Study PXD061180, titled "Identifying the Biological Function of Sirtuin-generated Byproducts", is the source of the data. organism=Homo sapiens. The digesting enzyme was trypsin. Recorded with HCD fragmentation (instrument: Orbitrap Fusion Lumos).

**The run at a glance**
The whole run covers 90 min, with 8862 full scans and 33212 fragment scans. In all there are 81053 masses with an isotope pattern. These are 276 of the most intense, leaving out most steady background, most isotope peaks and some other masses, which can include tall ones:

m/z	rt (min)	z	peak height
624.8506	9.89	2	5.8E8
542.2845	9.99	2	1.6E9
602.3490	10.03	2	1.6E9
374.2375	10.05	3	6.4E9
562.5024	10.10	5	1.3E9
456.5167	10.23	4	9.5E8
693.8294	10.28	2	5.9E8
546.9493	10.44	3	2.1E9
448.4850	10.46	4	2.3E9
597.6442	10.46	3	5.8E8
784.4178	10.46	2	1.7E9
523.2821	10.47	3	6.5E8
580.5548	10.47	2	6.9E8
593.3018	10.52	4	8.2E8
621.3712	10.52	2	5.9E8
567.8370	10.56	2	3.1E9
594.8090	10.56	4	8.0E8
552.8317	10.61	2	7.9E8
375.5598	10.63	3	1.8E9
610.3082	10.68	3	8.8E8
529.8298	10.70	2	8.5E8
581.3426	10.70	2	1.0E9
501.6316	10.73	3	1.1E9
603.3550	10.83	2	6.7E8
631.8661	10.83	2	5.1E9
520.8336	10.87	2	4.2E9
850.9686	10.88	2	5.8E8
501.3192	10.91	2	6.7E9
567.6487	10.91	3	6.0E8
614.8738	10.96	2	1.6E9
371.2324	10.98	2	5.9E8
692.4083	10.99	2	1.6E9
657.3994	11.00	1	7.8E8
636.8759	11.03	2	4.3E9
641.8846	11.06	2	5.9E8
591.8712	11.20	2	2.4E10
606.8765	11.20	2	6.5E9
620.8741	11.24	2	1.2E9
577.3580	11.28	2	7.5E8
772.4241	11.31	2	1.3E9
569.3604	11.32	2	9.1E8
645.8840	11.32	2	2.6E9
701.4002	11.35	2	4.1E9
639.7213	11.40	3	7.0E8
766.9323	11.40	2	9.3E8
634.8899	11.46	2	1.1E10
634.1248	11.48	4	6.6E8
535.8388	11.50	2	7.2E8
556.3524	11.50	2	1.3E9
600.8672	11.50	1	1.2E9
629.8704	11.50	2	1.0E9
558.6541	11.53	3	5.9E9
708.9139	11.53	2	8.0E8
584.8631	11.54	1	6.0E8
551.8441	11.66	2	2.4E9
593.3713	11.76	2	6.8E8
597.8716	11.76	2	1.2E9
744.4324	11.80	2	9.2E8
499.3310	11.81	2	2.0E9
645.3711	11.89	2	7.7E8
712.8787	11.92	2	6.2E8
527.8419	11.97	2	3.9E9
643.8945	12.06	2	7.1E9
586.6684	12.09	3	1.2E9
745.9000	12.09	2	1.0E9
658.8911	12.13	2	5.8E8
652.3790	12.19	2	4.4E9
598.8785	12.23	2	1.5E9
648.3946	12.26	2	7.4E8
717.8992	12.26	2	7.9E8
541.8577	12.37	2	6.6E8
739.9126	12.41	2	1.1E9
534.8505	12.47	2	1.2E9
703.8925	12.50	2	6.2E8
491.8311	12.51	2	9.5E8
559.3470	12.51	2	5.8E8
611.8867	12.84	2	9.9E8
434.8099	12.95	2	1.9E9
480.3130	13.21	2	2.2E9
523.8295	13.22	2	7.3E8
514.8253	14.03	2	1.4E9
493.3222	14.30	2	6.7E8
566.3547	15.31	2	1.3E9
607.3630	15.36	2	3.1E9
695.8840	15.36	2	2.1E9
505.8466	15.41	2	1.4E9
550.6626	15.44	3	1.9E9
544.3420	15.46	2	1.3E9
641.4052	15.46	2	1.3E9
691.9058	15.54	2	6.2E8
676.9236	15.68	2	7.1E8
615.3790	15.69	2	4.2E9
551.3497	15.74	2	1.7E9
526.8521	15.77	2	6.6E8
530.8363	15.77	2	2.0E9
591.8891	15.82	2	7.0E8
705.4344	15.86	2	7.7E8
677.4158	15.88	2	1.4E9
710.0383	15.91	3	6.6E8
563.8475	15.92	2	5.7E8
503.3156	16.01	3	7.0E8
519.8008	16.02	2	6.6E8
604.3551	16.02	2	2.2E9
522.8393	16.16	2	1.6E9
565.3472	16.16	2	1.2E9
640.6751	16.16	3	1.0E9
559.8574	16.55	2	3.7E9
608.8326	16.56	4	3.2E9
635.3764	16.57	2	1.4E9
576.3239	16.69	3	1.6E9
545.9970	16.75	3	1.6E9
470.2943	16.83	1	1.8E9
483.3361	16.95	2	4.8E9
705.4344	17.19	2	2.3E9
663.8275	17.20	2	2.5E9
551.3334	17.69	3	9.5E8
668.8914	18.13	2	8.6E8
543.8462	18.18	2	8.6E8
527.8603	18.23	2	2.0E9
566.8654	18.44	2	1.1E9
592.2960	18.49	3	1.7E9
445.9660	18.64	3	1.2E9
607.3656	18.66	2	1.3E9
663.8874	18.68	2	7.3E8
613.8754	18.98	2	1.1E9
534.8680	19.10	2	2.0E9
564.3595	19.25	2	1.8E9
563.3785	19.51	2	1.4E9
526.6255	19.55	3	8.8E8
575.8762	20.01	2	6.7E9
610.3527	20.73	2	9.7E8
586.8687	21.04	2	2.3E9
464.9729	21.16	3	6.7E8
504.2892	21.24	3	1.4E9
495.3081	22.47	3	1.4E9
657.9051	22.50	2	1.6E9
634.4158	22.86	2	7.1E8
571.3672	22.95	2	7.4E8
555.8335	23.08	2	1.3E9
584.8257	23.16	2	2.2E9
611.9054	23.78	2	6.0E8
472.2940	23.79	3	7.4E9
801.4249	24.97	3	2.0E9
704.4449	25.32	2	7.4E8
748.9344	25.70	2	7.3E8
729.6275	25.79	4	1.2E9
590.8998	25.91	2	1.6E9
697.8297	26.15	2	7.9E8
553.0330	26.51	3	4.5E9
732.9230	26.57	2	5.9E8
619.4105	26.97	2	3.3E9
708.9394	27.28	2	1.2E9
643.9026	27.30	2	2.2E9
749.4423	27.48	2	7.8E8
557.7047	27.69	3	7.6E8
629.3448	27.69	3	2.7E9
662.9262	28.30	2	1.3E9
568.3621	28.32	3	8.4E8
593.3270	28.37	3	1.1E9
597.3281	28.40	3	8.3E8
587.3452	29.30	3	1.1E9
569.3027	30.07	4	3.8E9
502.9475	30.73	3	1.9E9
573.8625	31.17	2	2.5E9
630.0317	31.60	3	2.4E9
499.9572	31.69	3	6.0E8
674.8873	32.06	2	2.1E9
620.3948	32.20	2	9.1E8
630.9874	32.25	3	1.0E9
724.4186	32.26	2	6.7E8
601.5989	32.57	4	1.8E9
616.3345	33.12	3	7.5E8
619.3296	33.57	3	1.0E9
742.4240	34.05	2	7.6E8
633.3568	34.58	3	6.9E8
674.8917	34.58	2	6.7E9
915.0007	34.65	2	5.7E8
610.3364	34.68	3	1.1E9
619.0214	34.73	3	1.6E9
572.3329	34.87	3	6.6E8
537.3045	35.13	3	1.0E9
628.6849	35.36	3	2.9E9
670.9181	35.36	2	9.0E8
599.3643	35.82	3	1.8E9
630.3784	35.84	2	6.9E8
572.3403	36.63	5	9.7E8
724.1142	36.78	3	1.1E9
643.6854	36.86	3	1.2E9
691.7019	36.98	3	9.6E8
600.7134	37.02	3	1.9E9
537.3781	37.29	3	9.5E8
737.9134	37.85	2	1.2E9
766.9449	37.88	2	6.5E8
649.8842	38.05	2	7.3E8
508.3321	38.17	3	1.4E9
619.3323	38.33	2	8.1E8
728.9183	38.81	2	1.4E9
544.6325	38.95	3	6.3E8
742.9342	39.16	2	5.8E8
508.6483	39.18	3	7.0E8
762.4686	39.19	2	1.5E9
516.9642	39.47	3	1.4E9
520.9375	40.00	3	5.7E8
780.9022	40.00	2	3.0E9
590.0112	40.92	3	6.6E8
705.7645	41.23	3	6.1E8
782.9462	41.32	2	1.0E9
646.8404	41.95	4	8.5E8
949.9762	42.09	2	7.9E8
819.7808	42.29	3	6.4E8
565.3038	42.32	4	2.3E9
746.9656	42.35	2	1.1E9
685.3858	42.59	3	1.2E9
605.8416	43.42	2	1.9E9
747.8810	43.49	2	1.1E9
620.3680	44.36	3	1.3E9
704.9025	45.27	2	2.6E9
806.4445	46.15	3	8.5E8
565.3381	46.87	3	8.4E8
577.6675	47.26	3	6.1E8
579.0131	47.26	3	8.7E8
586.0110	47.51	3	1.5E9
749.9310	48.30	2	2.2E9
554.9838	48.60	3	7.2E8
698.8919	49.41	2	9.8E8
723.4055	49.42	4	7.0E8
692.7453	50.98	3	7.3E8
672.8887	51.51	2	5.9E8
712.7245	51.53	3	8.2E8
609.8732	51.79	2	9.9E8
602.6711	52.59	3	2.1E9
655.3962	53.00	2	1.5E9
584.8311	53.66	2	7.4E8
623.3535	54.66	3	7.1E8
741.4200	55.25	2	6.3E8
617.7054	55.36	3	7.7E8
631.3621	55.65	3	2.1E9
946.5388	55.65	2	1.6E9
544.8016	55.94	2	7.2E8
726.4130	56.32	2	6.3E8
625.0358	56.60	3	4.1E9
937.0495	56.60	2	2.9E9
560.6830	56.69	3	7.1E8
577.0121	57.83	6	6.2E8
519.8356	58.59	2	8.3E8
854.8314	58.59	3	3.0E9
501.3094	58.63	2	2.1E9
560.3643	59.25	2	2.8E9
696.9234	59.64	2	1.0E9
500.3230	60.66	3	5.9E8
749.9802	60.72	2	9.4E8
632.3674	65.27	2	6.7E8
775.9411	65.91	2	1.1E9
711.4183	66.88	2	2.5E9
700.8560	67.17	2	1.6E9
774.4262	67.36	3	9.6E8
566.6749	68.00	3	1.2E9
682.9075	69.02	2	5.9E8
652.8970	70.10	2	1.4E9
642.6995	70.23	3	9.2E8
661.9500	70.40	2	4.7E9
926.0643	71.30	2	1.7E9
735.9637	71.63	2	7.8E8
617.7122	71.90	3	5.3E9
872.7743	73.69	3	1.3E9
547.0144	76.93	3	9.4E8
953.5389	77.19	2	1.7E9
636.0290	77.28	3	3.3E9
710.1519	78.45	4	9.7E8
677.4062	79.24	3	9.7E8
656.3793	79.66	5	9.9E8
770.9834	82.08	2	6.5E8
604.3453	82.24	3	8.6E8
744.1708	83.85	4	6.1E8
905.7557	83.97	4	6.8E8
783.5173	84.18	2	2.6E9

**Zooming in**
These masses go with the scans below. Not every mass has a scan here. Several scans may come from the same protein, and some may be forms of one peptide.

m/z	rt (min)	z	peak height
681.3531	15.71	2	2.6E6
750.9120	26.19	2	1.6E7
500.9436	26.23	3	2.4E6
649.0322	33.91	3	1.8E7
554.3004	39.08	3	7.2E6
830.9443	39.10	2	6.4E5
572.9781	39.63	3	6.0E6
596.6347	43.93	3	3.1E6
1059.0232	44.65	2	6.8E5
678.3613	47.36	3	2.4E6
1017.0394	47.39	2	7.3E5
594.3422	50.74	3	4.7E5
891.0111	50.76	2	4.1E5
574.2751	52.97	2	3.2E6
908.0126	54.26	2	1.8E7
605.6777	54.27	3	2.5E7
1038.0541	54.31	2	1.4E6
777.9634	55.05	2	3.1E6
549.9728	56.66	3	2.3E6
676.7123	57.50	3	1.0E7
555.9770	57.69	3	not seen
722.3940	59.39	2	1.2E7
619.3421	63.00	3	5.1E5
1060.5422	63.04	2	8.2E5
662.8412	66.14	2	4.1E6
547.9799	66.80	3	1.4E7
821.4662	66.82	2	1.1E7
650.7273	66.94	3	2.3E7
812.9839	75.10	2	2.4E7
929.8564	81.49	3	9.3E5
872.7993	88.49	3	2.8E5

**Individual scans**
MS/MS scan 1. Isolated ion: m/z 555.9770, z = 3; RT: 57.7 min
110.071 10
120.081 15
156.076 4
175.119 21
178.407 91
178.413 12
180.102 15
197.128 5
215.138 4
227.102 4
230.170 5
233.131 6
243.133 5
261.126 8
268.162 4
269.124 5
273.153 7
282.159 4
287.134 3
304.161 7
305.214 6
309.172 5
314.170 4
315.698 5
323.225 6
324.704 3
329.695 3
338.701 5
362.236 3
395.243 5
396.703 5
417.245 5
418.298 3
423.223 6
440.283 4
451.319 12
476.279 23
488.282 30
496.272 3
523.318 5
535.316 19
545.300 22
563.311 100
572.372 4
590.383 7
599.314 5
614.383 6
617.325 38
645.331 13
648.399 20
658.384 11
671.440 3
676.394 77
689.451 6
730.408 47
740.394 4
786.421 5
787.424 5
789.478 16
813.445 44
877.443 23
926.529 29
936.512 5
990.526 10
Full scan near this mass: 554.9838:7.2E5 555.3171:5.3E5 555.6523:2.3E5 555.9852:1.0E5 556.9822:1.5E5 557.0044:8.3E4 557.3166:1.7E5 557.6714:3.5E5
Assignment: (tmtpro)-GNSIIM(ox)LEALER
Conf.: near certain, 99%
Fragment annotation: y(1) 175.119; int(LE-CO) 215.138; int(IM(ox)-CO) 233.131; int(LE) 243.133; int(IM(ox)) 261.126; y(2)-NH3 287.134; y(2) 304.161; whole tag 305.214; int(LEA) 314.170; b(1) 362.236; y(3) 417.245; b(2) 476.279; y(4) 488.282; a(3) 535.316; b(3)-H2O 545.300; b(3) 563.311; y(5)-H2O 599.314; y(5) 617.325; a(4) 648.399; b(4)-H2O 658.384; b(4) 676.394; y(6) 730.408; b(5) 789.478; y(7)-CH4SO 813.445; y(7) 877.443; y(8)-CH4SO 926.529; b(6) 936.512; y(8) 990.526

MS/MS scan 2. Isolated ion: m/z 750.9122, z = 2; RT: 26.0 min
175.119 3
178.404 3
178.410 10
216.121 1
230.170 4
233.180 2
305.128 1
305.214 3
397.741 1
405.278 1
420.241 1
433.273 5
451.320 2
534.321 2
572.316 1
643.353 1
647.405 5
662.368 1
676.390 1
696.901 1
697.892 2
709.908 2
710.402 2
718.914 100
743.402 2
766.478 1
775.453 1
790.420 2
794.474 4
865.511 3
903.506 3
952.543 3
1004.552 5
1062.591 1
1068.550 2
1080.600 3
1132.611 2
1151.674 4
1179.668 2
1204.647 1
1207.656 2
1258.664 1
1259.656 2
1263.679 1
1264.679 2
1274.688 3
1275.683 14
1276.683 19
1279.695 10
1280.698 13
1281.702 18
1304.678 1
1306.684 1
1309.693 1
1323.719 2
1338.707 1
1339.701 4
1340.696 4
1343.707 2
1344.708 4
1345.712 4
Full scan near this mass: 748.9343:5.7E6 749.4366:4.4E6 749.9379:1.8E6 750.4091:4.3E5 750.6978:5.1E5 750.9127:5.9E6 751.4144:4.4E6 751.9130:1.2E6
Assignment: (tmtpro)-QTLFASQVM(ox)R
Conf.: very likely, 90%
Fragment annotation: y(1) 175.119; y(2)-NH3 305.128; whole tag 305.214; a(1) 405.278; b(1) 433.273; b(2) 534.321; y(5)-CH4SO 572.316; y(6)-CH4SO 643.353; b(3) 647.405; precursor-CH4SO^2 718.914; a(4) 766.478; y(7)-CH4SO 790.420; b(4) 794.474; b(5) 865.511; y(8)-CH4SO 903.506; b(6) 952.543; y(9)-CH4SO 1004.552; b(7)-H2O 1062.591; y(9) 1068.550; b(7) 1080.600; a(8) 1151.674; b(8) 1179.668

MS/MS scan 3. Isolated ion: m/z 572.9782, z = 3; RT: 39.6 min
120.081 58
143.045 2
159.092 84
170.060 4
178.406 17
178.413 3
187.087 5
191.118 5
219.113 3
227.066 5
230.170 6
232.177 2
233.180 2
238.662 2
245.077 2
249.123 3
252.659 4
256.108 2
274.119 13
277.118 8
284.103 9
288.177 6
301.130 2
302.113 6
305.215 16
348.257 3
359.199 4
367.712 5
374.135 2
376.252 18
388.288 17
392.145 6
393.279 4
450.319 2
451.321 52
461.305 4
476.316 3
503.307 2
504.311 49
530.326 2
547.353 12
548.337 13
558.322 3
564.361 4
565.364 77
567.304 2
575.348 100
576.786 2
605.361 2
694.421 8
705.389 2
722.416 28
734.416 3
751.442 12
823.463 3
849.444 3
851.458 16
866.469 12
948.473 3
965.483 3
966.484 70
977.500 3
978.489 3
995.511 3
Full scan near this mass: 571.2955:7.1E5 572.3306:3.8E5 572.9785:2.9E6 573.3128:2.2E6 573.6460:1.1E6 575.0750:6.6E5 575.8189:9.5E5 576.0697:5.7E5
Assignment: (tmtpro)-AQAFEDWNK(tmtpro)
Conf.: near certain, 99%
Fragment annotation: imm. F 120.081; imm. W 159.092; int(AF-CO) 191.118; int(AF) 219.113; int(ED-H2O) 227.066; int(ED) 245.077; int(FE-CO) 249.123; int(DW-CO) 274.119; int(FE) 277.118; int(WN) 301.130; int(DW) 302.113; whole tag 305.215; a(1) 348.257; y(3)-NH3^2 367.712; int(FED-H2O) 374.135; b(1) 376.252; int(FED) 392.145; y(1) 451.321; a(2) 476.316; b(2) 504.311; a(3) 547.353; y(2)-NH3 548.337; b(3)-NH3 558.322; y(2) 565.364; precursor-NH3^3 567.304; b(3) 575.348; a(4) 694.421; b(4)-NH3 705.389; b(4) 722.416; y(3)-NH3 734.416; y(3) 751.442; a(5) 823.463; y(4)-NH3 849.444; b(5) 851.458; y(4) 866.469; b(6)-H2O 948.473; b(6) 966.484; y(5)-H2O 977.500; y(5)-NH3 978.489; y(5) 995.511

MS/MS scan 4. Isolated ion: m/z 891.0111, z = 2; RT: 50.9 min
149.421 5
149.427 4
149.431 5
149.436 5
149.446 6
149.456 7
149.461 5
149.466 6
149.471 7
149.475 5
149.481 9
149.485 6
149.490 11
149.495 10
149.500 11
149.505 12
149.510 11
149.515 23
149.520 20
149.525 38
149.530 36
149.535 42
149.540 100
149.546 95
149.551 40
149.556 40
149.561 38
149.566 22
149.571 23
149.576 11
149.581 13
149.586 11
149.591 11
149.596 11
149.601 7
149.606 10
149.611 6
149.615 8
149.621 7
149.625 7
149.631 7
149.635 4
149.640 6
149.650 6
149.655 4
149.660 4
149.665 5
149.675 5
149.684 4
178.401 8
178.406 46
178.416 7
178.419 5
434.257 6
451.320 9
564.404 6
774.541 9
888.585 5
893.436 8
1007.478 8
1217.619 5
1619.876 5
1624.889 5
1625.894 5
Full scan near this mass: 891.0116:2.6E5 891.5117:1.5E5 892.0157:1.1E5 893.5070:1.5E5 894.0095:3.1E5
Assignment: (tmtpro)-ELC(cam)ADNPILK(tmtpro)
Conf.: very likely, 90%
Fragment annotation: b(1) 434.257; y(1) 451.320; y(2) 564.404; y(4) 774.541; y(5) 888.585; b(5) 893.436; b(6) 1007.478; b(8) 1217.619

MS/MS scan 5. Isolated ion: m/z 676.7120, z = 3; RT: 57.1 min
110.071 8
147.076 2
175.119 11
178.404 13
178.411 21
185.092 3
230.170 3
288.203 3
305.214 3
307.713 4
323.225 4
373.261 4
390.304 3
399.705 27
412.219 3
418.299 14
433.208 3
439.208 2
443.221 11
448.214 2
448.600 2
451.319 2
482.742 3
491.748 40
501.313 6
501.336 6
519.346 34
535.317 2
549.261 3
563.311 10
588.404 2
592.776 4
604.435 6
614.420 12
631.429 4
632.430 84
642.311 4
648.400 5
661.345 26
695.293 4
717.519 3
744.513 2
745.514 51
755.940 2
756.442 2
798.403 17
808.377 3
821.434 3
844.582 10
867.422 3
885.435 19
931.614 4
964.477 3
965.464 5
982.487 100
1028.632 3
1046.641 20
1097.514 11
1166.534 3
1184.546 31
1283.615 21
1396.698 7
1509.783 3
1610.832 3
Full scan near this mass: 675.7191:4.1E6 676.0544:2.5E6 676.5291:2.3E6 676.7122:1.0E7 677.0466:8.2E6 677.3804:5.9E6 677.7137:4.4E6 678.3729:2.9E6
Assignment: (tmtpro)-LTIIVSDPSHC(cam)NVLR
Conf.: near certain, 99%
Fragment annotation: imm. H 110.071; y(1) 175.119; int(PS) 185.092; y(2) 288.203; whole tag 305.214; a(1) 390.304; y(6)^2 399.705; b(1) 418.299; y(7)^2 443.221; y(8)-H2O^2 482.742; y(8)^2 491.748; y(4) 501.313; b(2)-H2O 501.336; b(2) 519.346; y(9)^2 549.261; y(10)^2 592.776; a(3) 604.435; b(3)-H2O 614.420; b(3) 632.430; y(11)^2 642.311; y(5) 661.345; int(PSHC(cam)NV) 695.293; a(4) 717.519; b(4) 745.514; y(6) 798.403; b(12)^2 821.434; b(5) 844.582; y(7)-H2O 867.422; y(7) 885.435; b(6) 931.614; y(8)-H2O 964.477; y(8)-NH3 965.464; y(8) 982.487; b(7)-H2O 1028.632; b(7) 1046.641; y(9) 1097.514; y(10)-H2O 1166.534; y(10) 1184.546; y(11) 1283.615; y(12) 1396.698; y(13) 1509.783; y(14) 1610.832

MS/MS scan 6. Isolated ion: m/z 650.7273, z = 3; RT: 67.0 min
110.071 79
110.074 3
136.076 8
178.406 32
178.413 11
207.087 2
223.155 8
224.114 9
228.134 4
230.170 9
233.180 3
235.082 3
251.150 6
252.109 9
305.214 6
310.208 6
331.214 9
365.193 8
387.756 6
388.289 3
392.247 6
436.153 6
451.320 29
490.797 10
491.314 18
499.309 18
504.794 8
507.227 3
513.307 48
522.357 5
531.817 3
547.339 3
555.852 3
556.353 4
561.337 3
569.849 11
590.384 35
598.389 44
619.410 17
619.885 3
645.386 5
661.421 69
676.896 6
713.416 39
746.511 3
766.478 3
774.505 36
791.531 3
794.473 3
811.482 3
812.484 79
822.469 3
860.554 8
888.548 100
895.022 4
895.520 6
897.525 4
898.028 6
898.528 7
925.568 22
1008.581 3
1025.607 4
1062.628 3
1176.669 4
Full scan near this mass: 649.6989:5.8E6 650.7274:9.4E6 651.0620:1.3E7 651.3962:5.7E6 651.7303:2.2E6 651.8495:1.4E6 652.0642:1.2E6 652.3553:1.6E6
Assignment: (tmtpro)-SVVAINHIVDFK(tmtpro)
Conf.: near certain, 99%
Fragment annotation: imm. H 110.071; int(HI-CO) 223.155; int(NH-CO) 224.114; int(IN) 228.134; int(HI) 251.150; int(NH) 252.109; whole tag 305.214; int(INH) 365.193; b(1) 392.247; y(1) 451.320; b(2) 491.314; b(7)-NH3^2 504.794; b(7)^2 513.307; y(6)^2 531.817; b(8)-NH3^2 561.337; b(8)^2 569.849; b(3) 590.384; y(2) 598.389; y(8)^2 645.386; b(4) 661.421; b(10)^2 676.896; y(3) 713.416; a(5) 746.511; b(5) 774.505; y(4)-H2O 794.473; y(4) 812.484; a(6) 860.554; b(6) 888.548; y(5) 925.568; b(7)-NH3 1008.581; b(7) 1025.607; y(6) 1062.628; y(7) 1176.669

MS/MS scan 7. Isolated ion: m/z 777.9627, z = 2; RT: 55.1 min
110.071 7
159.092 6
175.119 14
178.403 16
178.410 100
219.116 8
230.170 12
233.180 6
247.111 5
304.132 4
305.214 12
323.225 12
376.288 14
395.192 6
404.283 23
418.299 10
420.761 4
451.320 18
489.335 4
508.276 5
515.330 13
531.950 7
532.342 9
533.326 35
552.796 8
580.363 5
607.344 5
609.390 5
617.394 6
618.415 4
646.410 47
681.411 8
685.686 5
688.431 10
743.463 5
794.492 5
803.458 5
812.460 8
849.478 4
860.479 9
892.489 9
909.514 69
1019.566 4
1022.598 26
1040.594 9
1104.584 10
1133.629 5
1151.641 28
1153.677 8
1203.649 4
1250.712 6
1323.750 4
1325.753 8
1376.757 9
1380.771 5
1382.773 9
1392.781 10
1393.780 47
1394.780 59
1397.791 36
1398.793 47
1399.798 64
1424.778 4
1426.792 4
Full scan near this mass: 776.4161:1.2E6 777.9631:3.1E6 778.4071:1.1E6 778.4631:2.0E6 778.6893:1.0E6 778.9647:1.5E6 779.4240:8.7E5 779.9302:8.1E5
Assignment: (tmtpro)-VELPPAELVQR
Conf.: near certain, 99%
Fragment annotation: y(1) 175.119; whole tag 305.214; a(1) 376.288; int(PPAE) 395.192; b(1) 404.283; int(PPAEL) 508.276; y(4) 515.330; b(2) 533.326; int(PPAELV) 607.344; a(3) 618.415; b(3) 646.410; b(4) 743.463; y(7) 812.460; y(8)-NH3 892.489; y(8) 909.514; y(9) 1022.598; b(7) 1040.594; y(10)-H2O 1133.629; y(10) 1151.641; b(8) 1153.677

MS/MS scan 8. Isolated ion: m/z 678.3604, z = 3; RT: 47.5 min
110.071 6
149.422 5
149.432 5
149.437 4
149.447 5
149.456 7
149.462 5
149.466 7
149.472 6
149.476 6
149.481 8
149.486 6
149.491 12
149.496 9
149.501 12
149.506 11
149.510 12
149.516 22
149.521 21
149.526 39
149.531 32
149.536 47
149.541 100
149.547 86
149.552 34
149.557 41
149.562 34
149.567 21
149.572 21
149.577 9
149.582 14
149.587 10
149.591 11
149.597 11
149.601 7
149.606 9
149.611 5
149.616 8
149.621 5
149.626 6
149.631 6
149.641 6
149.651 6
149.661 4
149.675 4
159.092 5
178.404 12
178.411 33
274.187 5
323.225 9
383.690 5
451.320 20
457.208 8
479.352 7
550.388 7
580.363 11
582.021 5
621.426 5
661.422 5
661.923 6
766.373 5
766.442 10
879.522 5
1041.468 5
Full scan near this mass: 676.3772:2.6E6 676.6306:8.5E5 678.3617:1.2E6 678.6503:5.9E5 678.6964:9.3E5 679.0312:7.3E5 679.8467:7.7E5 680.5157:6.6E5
Assignment: (tmtpro)-AM(ox)QDM(ox)QLLWEK(tmtpro)
Conf.: very likely, 90%
Fragment annotation: imm. W 159.092; y(1) 451.320; y(2) 580.363; b(4) 766.373; y(3) 766.442; y(4) 879.522; b(6) 1041.468

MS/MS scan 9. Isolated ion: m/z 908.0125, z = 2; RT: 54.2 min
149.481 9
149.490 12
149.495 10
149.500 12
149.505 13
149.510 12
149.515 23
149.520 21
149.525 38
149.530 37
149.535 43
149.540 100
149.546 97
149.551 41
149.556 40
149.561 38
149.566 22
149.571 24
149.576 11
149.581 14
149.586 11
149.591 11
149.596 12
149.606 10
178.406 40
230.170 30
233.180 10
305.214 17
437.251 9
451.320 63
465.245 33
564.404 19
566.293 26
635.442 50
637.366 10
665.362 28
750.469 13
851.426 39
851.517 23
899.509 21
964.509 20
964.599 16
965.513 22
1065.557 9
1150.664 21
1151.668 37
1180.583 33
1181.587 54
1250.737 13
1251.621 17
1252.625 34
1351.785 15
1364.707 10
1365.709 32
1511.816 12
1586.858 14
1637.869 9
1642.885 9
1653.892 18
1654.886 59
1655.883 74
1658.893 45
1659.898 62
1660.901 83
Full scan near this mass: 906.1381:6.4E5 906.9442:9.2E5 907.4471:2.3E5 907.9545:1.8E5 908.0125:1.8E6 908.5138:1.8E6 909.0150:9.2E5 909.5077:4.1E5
Assignment: (tmtpro)-C(cam)TVGEITDALK(tmtpro)
Conf.: near certain, 99%
Fragment annotation: whole tag 305.214; a(1) 437.251; y(1) 451.320; b(1) 465.245; y(2) 564.404; b(2) 566.293; y(3) 635.442; a(3) 637.366; b(3) 665.362; y(4) 750.469; b(5) 851.426; y(5) 851.517; b(6) 964.509; y(6) 964.599; b(6) M+1 965.513; b(7) 1065.557; y(8) 1150.664; b(8) 1180.583; b(9) 1251.621; b(10) 1364.707

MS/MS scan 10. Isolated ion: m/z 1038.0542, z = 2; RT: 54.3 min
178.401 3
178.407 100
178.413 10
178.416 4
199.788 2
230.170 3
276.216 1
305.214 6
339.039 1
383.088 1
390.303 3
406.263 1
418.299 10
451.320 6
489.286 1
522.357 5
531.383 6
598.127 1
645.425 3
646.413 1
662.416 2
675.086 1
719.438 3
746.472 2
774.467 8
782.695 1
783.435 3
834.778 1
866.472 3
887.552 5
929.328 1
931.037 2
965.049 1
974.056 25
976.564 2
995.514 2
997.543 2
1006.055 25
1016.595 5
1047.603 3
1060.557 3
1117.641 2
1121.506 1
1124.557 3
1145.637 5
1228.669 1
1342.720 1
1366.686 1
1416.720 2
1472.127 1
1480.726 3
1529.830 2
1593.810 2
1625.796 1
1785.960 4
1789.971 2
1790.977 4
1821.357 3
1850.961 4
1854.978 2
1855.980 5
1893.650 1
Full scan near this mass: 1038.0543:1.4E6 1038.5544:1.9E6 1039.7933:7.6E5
Assignment: (tmtpro)-LINEIEEM(ox)GGM(ox)AK(tmtpro)
Conf.: near certain, 99%
Fragment annotation: whole tag 305.214; a(1) 390.303; b(1) 418.299; y(1) 451.320; y(2) 522.357; b(2) 531.383; b(3) 645.425; y(4)-CH4SO 662.416; y(5)-CH4SO 719.438; a(4) 746.472; b(4) 774.467; y(5) 783.435; y(6)-CH4SO 866.472; b(5) 887.552; y(7)-CH4SO 995.514; precursor-CH4SO^2 1006.055; b(6) 1016.595; a(7) 1117.641; y(8)-CH4SO 1124.557; b(7) 1145.637; b(8)-CH4SO 1228.669; b(10)-CH4SO 1342.720; y(10)-CH4SO 1366.686; y(11)-CH4SO 1480.726; y(12)-CH4SO 1593.810

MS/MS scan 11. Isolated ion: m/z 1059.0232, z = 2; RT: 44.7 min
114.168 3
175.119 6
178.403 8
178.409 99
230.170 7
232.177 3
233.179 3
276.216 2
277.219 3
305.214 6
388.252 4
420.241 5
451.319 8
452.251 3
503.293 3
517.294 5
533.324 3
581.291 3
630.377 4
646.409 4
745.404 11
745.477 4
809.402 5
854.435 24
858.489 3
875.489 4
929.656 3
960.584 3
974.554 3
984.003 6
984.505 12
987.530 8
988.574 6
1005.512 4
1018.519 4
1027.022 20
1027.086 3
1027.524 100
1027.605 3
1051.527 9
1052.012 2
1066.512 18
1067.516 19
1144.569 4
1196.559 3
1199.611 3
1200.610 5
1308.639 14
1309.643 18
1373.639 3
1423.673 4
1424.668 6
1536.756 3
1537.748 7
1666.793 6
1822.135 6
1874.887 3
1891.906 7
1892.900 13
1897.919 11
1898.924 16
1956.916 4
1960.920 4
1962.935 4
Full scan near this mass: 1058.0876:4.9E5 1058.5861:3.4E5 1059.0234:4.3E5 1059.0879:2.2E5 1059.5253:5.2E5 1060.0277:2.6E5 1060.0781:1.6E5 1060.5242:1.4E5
Assignment: (tmtpro)-M(ox)ELDLEPDTSYGGTLR
Conf.: near certain, 99%
Fragment annotation: y(1) 175.119; whole tag 305.214; b(1) 452.251; y(5) 503.293; b(2)-CH4SO 517.294; b(2) 581.291; b(3)-CH4SO 630.377; b(4)-CH4SO 745.404; b(4) 809.402; y(8) 854.435; b(5)-CH4SO 858.489; b(6)-CH4SO 987.530; precursor-CH4SO^2 1027.022; b(6) 1051.527; y(10) 1066.512; y(10) M+1 1067.516; b(8)-CH4SO 1199.611; y(12) 1308.639; y(12) M+1 1309.643; y(13) 1423.673; y(13) M+1 1424.668; y(14) 1536.756

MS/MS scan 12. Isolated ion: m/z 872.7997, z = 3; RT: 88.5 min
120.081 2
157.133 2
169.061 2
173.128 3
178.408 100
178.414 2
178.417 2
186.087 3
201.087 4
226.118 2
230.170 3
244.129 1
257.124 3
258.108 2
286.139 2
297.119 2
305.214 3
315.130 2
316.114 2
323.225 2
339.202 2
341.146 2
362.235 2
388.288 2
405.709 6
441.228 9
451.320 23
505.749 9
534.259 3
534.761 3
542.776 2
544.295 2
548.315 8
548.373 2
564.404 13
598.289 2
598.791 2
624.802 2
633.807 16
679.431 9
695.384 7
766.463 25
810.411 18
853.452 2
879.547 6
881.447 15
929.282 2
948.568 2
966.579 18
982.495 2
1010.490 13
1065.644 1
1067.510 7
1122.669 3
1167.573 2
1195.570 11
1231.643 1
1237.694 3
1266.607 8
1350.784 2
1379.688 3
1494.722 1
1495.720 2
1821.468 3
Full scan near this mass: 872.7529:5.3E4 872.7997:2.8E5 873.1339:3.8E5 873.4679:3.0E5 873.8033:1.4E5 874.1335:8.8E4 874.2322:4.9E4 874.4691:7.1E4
Assignment: (tmtpro)-GWFDAEGQALDGVSISDLK(tmtpro)
Conf.: near certain, 99%
Fragment annotation: imm. F 120.081; int(GQ) 186.087; int(AE) 201.087; int(GVS-H2O) 226.118; int(GVS) 244.129; int(GQA) 257.124; int(AEG) 258.108; int(LDG) 286.139; int(EGQ-H2O) 297.119; whole tag 305.214; int(EGQ) 315.130; int(DAE) 316.114; b(1) 362.235; y(1) 451.320; b(2) 548.315; y(2) 564.404; y(3) 679.431; b(3) 695.384; y(4) 766.463; b(4) 810.411; a(5) 853.452; y(5) 879.547; b(5) 881.447; y(6)-H2O 948.568; y(6) 966.579; a(6) 982.495; b(6) 1010.490; y(7) 1065.644; b(7) 1067.510; y(8) 1122.669; a(8) 1167.573; b(8) 1195.570; y(9) 1237.694; b(9) 1266.607; y(10) 1350.784; b(10) 1379.688; b(11) 1494.722; b(11) M+1 1495.720

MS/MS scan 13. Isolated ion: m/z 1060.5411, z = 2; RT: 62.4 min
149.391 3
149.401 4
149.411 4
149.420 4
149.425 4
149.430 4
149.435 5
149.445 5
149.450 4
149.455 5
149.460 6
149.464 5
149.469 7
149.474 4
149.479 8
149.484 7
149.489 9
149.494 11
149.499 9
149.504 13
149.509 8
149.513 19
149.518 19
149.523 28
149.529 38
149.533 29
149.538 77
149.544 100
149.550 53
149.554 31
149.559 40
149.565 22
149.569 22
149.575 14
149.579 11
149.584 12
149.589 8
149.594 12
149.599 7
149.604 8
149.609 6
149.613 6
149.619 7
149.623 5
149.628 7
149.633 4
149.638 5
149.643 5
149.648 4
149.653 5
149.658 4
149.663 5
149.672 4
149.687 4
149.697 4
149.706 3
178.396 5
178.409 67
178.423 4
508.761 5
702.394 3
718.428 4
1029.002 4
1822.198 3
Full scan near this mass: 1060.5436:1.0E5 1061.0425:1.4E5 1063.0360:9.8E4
Assignment: (tmtpro)-M(ox)HIAQDINQDNLQLF
Conf.: toss-up, 45%
Fragment annotation: b(3) 702.394

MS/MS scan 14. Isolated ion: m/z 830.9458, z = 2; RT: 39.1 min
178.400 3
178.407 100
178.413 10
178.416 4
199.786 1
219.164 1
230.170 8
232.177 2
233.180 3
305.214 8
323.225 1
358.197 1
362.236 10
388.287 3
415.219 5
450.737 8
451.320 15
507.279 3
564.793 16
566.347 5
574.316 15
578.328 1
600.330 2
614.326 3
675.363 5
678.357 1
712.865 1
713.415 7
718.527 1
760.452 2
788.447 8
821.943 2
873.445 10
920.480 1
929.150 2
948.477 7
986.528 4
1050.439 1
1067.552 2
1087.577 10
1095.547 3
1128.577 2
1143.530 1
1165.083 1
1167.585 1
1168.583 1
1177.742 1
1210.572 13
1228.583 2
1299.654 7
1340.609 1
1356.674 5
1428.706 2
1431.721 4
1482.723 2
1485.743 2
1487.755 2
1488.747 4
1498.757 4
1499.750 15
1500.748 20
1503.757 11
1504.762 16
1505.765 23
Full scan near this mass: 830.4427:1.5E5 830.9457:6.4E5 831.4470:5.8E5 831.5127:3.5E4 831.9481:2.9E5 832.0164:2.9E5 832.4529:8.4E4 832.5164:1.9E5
Assignment: (tmtpro)-GPDTLC(cam)FDK(tmtpro)
Conf.: near certain, 99%
Fragment annotation: whole tag 305.214; b(1) 362.236; y(1) 451.320; y(2) 566.347; b(3) 574.316; b(4) 675.363; y(3) 713.415; a(5) 760.452; b(5) 788.447; precursor-H2O^2 821.943; y(4) 873.445; a(6) 920.480; b(6) 948.477; y(5) 986.528; a(7) 1067.552; y(6) 1087.577; b(7) 1095.547; b(8) 1210.572; y(8) 1299.654

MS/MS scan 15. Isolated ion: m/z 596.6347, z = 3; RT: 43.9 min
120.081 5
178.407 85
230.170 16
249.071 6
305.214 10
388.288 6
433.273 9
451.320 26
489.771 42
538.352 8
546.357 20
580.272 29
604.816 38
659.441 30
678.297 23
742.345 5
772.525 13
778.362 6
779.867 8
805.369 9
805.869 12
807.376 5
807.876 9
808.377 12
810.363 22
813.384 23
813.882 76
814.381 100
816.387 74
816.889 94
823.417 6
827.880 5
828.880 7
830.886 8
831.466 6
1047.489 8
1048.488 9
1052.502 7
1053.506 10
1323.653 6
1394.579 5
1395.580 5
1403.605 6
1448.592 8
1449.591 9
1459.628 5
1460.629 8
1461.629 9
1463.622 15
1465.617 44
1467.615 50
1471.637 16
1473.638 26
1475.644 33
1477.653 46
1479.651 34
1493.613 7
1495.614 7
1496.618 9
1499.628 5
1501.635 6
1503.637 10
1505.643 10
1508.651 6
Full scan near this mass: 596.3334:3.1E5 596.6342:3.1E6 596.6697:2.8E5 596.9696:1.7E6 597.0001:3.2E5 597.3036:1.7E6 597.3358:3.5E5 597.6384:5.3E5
Assignment: unassigned

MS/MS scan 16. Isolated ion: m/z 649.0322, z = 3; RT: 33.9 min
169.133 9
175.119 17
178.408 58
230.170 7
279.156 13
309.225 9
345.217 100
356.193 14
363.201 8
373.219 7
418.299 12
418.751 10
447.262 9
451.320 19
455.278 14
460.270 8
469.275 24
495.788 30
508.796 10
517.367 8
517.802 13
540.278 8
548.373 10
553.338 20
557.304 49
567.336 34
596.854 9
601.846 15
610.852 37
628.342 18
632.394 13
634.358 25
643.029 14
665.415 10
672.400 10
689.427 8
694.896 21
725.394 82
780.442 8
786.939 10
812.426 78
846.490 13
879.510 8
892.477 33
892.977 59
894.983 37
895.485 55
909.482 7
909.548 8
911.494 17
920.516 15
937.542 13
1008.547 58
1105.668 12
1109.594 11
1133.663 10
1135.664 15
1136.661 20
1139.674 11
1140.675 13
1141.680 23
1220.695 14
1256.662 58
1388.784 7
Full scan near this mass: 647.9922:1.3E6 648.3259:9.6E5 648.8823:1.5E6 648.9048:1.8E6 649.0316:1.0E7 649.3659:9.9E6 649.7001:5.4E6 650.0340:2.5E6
Assignment: (tmtpro)-RIDFTPVSPAPSPTR
Conf.: near certain, 99%
Fragment annotation: y(1) 175.119; y(5)^2 279.156; b(3)^2 345.217; y(3)-NH3 356.193; y(7)^2 363.201; y(3) 373.219; b(4)^2 418.751; b(5)-H2O^2 460.270; b(5)^2 469.275; b(6)-H2O^2 508.796; b(6)^2 517.802; y(5)-NH3 540.278; y(5) 557.304; b(7)^2 567.336; b(8)-H2O^2 601.846; b(8)^2 610.852; y(6) 628.342; precursor-H2O^3 643.029; b(3)-NH3 672.400; b(3) 689.427; b(10)^2 694.896; y(7) 725.394; b(12)^2 786.939; y(8) 812.426; a(5) 909.548; y(9) 911.494; b(5)-NH3 920.516; b(5) 937.542; y(10) 1008.547; a(7) 1105.668; y(11) 1109.594; b(7) 1133.663; b(8) 1220.695; y(12) 1256.662; b(10) 1388.784

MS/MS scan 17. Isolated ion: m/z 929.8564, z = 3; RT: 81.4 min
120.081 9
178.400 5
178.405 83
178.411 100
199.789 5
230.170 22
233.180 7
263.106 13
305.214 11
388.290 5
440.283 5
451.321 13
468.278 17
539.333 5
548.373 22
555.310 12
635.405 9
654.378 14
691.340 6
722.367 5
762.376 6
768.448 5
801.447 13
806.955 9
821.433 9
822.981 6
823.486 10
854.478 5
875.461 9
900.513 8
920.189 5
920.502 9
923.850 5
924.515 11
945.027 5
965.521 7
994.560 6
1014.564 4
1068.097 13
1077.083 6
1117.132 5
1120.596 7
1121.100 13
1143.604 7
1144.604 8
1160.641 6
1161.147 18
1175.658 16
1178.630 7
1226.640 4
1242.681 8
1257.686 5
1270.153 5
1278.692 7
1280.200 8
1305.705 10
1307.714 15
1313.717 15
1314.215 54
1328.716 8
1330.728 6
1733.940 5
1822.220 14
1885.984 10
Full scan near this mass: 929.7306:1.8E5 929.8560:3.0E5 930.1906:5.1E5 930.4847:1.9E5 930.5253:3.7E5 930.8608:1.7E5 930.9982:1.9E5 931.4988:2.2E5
Assignment: (tmtpro)-YSVFVNELSLRPISNESPK(tmtpro)
Conf.: near certain, 99%
Fragment annotation: imm. F 120.081; whole tag 305.214; a(1) 440.283; y(1) 451.321; b(1) 468.278; y(2) 548.373; b(2) 555.310; y(3) 635.405; b(3) 654.378; b(4) 801.447; b(11)^2 806.955; y(12)^2 822.981; y(12)^2 M+1 823.486; b(5) 900.513; precursor-H2O^3 923.850; y(6) 965.521; b(6) 1014.564; b(16)^2 1077.083; y(17)^2 1117.132; b(17)^2 1120.596; b(17)^2 M+1 1121.100; b(7) 1143.604; b(7) M+1 1144.604; y(18)^2 1160.641; y(8) 1175.658

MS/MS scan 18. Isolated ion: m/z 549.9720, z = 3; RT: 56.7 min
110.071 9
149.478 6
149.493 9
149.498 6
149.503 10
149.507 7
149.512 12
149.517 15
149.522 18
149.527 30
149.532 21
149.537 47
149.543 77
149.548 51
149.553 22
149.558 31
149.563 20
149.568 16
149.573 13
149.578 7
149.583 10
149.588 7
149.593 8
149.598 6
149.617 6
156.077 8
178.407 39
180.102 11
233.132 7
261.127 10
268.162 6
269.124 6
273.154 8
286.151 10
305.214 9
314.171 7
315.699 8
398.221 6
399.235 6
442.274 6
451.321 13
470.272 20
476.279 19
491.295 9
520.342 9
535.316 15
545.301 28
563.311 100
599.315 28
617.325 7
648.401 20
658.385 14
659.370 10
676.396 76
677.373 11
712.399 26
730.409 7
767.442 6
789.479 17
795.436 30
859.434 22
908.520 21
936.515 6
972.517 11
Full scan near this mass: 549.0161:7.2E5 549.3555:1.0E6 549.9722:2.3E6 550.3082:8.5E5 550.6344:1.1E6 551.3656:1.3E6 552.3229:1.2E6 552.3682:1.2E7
Relative to scan 1, this peptide measures about 18.01 Da lighter. Shared peaks include scan 1's b(2), b(3), b(4), b(5) and b(6). Shifted by that mass: that scan's y(2) to 286.151, y(3) to 399.235, y(4) to 470.272, y(5) to 599.315, y(6) to 712.399.
Assignment: (tmtpro)-GNSIIM(ox)LEALE(-h2o)R
Conf.: very likely, 85%
Fragment annotation: y(2)-NH3 269.124; y(2) 286.151; whole tag 305.214; int(LEA) 314.171; y(3) 399.235; y(4) 470.272; b(2) 476.279; a(3) 535.316; b(3)-H2O 545.301; b(3) 563.311; y(5) 599.315; a(4) 648.401; b(4)-H2O 658.385; b(4)-NH3 659.370; b(4) 676.396; y(6) 712.399; b(5) 789.479; y(7)-CH4SO 795.436; y(7) 859.434; a(6) 908.520; b(6) 936.515; y(8) 972.517

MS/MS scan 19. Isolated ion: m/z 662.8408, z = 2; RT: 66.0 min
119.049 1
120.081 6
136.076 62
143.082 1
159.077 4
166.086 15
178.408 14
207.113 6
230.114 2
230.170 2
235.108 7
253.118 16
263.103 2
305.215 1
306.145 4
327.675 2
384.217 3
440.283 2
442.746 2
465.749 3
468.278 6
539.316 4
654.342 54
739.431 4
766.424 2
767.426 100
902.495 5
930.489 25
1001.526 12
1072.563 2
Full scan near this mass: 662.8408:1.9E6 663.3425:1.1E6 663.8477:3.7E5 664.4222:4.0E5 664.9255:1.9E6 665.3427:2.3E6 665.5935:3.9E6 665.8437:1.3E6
Assignment: (tmtpro)-YADLYAASF
Conf.: near certain, 99%
Fragment annotation: imm. F 120.081; imm. Y 136.076; int(AA) 143.082; int(AS) 159.077; y(1) 166.086; int(AAS) 230.114; y(2)-H2O 235.108; y(2) 253.118; whole tag 305.215; y(3)-H2O 306.145; a(1) 440.283; b(1) 468.278; b(2) 539.316; b(3) 654.342; a(4) 739.431; b(4) 767.426; a(5) 902.495; b(5) 930.489; b(6) 1001.526; b(7) 1072.563

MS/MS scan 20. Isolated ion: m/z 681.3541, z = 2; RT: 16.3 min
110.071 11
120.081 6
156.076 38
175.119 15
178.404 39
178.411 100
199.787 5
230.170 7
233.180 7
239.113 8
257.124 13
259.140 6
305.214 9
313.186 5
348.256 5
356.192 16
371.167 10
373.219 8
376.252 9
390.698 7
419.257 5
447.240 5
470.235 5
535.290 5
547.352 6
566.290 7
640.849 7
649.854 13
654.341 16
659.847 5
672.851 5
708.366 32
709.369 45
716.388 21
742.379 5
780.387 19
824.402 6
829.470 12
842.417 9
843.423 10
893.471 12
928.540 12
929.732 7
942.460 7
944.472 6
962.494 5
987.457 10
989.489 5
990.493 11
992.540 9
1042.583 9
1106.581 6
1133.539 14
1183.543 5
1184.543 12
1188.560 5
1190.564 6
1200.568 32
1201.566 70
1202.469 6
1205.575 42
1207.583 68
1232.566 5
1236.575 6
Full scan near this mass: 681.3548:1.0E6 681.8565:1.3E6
Assignment: (tmtpro)-AYDSTFPTR
Conf.: likely, 70%
Fragment annotation: imm. F 120.081; y(1) 175.119; y(2)-NH3 259.140; whole tag 305.214; a(1) 348.256; y(3)-NH3 356.192; y(3) 373.219; b(1) 376.252; b(3) 654.341; y(6) 708.366; b(5)-H2O 824.402; b(5) 842.417; b(6) 989.489

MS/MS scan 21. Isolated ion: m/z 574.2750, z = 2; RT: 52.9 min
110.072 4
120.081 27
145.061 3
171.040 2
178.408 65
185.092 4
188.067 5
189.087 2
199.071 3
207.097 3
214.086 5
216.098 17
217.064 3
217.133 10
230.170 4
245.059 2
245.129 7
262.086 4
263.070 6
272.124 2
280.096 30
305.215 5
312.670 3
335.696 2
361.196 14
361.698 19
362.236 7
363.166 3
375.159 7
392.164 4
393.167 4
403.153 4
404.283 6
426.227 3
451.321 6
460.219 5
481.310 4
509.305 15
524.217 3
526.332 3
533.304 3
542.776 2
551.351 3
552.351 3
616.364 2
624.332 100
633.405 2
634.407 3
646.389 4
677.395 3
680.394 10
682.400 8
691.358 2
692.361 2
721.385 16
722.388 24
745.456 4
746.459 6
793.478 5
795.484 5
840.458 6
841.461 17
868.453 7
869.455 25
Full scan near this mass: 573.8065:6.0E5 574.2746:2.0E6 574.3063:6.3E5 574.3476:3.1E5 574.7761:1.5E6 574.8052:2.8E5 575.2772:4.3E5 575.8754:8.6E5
Assignment: (tmtpro)-GFDPFM(ox)N
Conf.: very likely, 95%
Fragment annotation: imm. F 120.081; y(2)-CH4SO 216.098; y(2)-H2O 262.086; y(2)-NH3 263.070; y(2) 280.096; whole tag 305.215; b(1) 362.236; y(3)-CH4SO 363.166; int(PFM(ox)) 392.164; y(4)-CH4SO 460.219; a(2) 481.310; b(2) 509.305; y(4) 524.217; b(3) 624.332; b(4) 721.385; a(5) 840.458; b(5) 868.453

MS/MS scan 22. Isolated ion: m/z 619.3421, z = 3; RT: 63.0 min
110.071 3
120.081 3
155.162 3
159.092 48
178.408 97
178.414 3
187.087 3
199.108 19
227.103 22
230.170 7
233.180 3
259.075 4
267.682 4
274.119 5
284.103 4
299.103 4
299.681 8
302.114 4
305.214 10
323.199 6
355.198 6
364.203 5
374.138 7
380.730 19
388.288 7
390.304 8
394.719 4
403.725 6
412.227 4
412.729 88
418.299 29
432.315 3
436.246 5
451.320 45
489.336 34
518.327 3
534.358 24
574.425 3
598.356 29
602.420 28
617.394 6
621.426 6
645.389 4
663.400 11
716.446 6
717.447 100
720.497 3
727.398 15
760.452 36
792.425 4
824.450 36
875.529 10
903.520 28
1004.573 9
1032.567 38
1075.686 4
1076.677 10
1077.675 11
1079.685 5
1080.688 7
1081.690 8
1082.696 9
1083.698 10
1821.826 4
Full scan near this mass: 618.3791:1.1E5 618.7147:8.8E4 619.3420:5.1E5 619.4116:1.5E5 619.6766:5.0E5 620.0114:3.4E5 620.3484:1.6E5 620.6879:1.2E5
Assignment: (tmtpro)-IAIDWEPEM(ox)K(tmtpro)
Conf.: near certain, 99%
Fragment annotation: imm. W 159.092; int(EP-CO) 199.108; int(EP) 227.103; y(2)-CH4SO^2 267.682; int(DW-CO) 274.119; y(2)^2 299.681; int(DW) 302.114; whole tag 305.214; y(3)-H2O^2 355.198; y(3)^2 364.203; int(PEM(ox)) 374.138; y(4)-CH4SO^2 380.730; a(1) 390.304; y(4)-H2O^2 403.725; y(4)^2 412.729; b(1) 418.299; y(1) 451.320; b(2) 489.336; y(2)-CH4SO 534.358; a(3) 574.425; y(2) 598.356; b(3) 602.420; y(3)-CH4SO 663.400; b(4) 717.447; y(3) 727.398; y(4)-CH4SO 760.452; y(4) 824.450; a(5) 875.529; b(5) 903.520; a(6) 1004.573; b(6) 1032.567

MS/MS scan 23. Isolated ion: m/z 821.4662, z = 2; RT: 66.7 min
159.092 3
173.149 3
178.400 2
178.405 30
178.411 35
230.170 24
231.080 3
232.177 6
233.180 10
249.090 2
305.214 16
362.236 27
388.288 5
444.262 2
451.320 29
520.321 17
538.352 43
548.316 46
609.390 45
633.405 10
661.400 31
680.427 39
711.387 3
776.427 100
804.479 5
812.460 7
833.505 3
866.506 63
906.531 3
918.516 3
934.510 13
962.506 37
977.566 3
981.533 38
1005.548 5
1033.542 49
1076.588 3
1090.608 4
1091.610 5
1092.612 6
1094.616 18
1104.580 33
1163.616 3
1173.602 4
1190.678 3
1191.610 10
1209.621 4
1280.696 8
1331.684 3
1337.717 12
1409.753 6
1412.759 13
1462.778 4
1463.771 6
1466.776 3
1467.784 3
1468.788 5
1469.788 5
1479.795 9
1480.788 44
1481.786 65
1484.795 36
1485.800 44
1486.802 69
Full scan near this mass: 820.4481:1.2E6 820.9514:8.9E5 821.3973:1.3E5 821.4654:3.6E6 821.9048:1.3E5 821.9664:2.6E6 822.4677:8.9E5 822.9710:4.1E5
Assignment: (tmtpro)-GWIDWAASK(tmtpro)
Conf.: near certain, 99%
Fragment annotation: imm. W 159.092; whole tag 305.214; b(1) 362.236; y(1) 451.320; a(2) 520.321; y(2) 538.352; b(2) 548.316; y(3) 609.390; a(3) 633.405; b(3) 661.400; y(4) 680.427; b(4) 776.427; precursor-H2O^2 812.460; y(5) 866.506; a(5) 934.510; b(5) 962.506; y(6) 981.533; a(6) 1005.548; b(6) 1033.542; a(7) 1076.588; y(7) 1094.616; b(7) 1104.580; a(8) 1163.616; b(8)-H2O 1173.602; b(8) 1191.610; y(8) 1280.696

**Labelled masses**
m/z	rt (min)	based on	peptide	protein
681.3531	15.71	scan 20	(tmtpro)-AYDSTFPTR (uncertain)	NT5C2, if the peptide is right
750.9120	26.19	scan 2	(tmtpro)-QTLFASQVM(ox)R	NT5C2
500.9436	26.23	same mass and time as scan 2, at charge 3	(tmtpro)-QTLFASQVM(ox)R	NT5C2
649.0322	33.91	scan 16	(tmtpro)-RIDFTPVSPAPSPTR	PABIR2
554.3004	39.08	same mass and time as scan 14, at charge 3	(tmtpro)-GPDTLC(cam)FDK(tmtpro)	COG2
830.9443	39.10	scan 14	(tmtpro)-GPDTLC(cam)FDK(tmtpro)	COG2
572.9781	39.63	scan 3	(tmtpro)-AQAFEDWNK(tmtpro)	PGD
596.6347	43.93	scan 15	unknown	-
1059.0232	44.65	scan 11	(tmtpro)-M(ox)ELDLEPDTSYGGTLR	PABIR2
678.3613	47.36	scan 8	(tmtpro)-AM(ox)QDM(ox)QLLWEK(tmtpro)	SUGP1
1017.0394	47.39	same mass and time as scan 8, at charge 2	(tmtpro)-AM(ox)QDM(ox)QLLWEK(tmtpro)	SUGP1
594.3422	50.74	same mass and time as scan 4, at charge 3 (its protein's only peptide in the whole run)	(tmtpro)-ELC(cam)ADNPILK(tmtpro)	CPAP (rests on one peptide)
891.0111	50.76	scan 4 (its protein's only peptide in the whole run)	(tmtpro)-ELC(cam)ADNPILK(tmtpro)	CPAP (rests on one peptide)
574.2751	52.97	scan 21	(tmtpro)-GFDPFM(ox)N	SNRPGP15 (or a close relative)
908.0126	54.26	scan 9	(tmtpro)-C(cam)TVGEITDALK(tmtpro)	MMUT
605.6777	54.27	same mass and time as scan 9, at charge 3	(tmtpro)-C(cam)TVGEITDALK(tmtpro)	MMUT
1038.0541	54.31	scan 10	(tmtpro)-LINEIEEM(ox)GGM(ox)AK(tmtpro)	MMUT
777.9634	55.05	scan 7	(tmtpro)-VELPPAELVQR	SUGP1
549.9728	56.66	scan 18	(tmtpro)-GNSIIM(ox)LEALE(-h2o)R	SNRPGP15 (or a close relative)
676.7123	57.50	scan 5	(tmtpro)-LTIIVSDPSHC(cam)NVLR	RPP30
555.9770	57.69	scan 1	(tmtpro)-GNSIIM(ox)LEALER	SNRPGP15 (or a close relative)
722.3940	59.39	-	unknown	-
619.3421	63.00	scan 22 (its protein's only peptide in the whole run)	(tmtpro)-IAIDWEPEM(ox)K(tmtpro)	USP11 (rests on one peptide)
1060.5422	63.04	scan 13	(tmtpro)-M(ox)HIAQDINQDNLQLF (only a guess)	NDRG3, if the peptide is right
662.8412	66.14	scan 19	(tmtpro)-YADLYAASF	NT5C2
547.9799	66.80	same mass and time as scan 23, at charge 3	(tmtpro)-GWIDWAASK(tmtpro)	NDRG3
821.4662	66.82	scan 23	(tmtpro)-GWIDWAASK(tmtpro)	NDRG3
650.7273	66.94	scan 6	(tmtpro)-SVVAINHIVDFK(tmtpro)	RPP30
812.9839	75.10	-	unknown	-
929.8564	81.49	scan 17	(tmtpro)-YSVFVNELSLRPISNESPK(tmtpro)	COG2
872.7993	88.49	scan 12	(tmtpro)-GWFDAEGQALDGVSISDLK(tmtpro)	RPA1

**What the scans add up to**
- Scans 1, 18 and 21: 2 peptides of Putative small nuclear ribonucleoprotein G-like protein 15 (SNRPGP15, A8MWD9). These scans cover residues 33-39 and 64-75 of its 76 residues. Each could also come from a close relative.
- Scans 2 and 19: 2 peptides of Cytosolic purine 5'-nucleotidase (NT5C2, P49902). These scans cover residues 447-465 of its 561 residues. Scan 20 may belong here too.
- Scans 5 and 6: 2 peptides of Ribonuclease P protein subunit p30 (RPP30, P78346). These scans cover residues 31-42 and 77-91 of its 268 residues.
- Scans 7 and 8: 2 peptides of SURP and G-patch domain-containing protein 1 (SUGP1, Q8IWZ8). These scans cover residues 394-404 and 464-474 of its 645 residues.
- Scans 9 and 10: 2 peptides of Methylmalonyl-CoA mutase, mitochondrial (MMUT, P22033). These scans cover residues 445-457 and 560-570 of its 750 residues.
- Scans 11 and 16: 2 peptides of PABIR family member 2 (PABIR2, Q7Z309). These scans cover residues 6-21 and 108-122 of its 247 residues.
- Scans 14 and 17: 2 peptides of Conserved oligomeric Golgi complex subunit 2 (COG2, Q14746). These scans cover residues 11-19 and 454-472 of its 738 residues.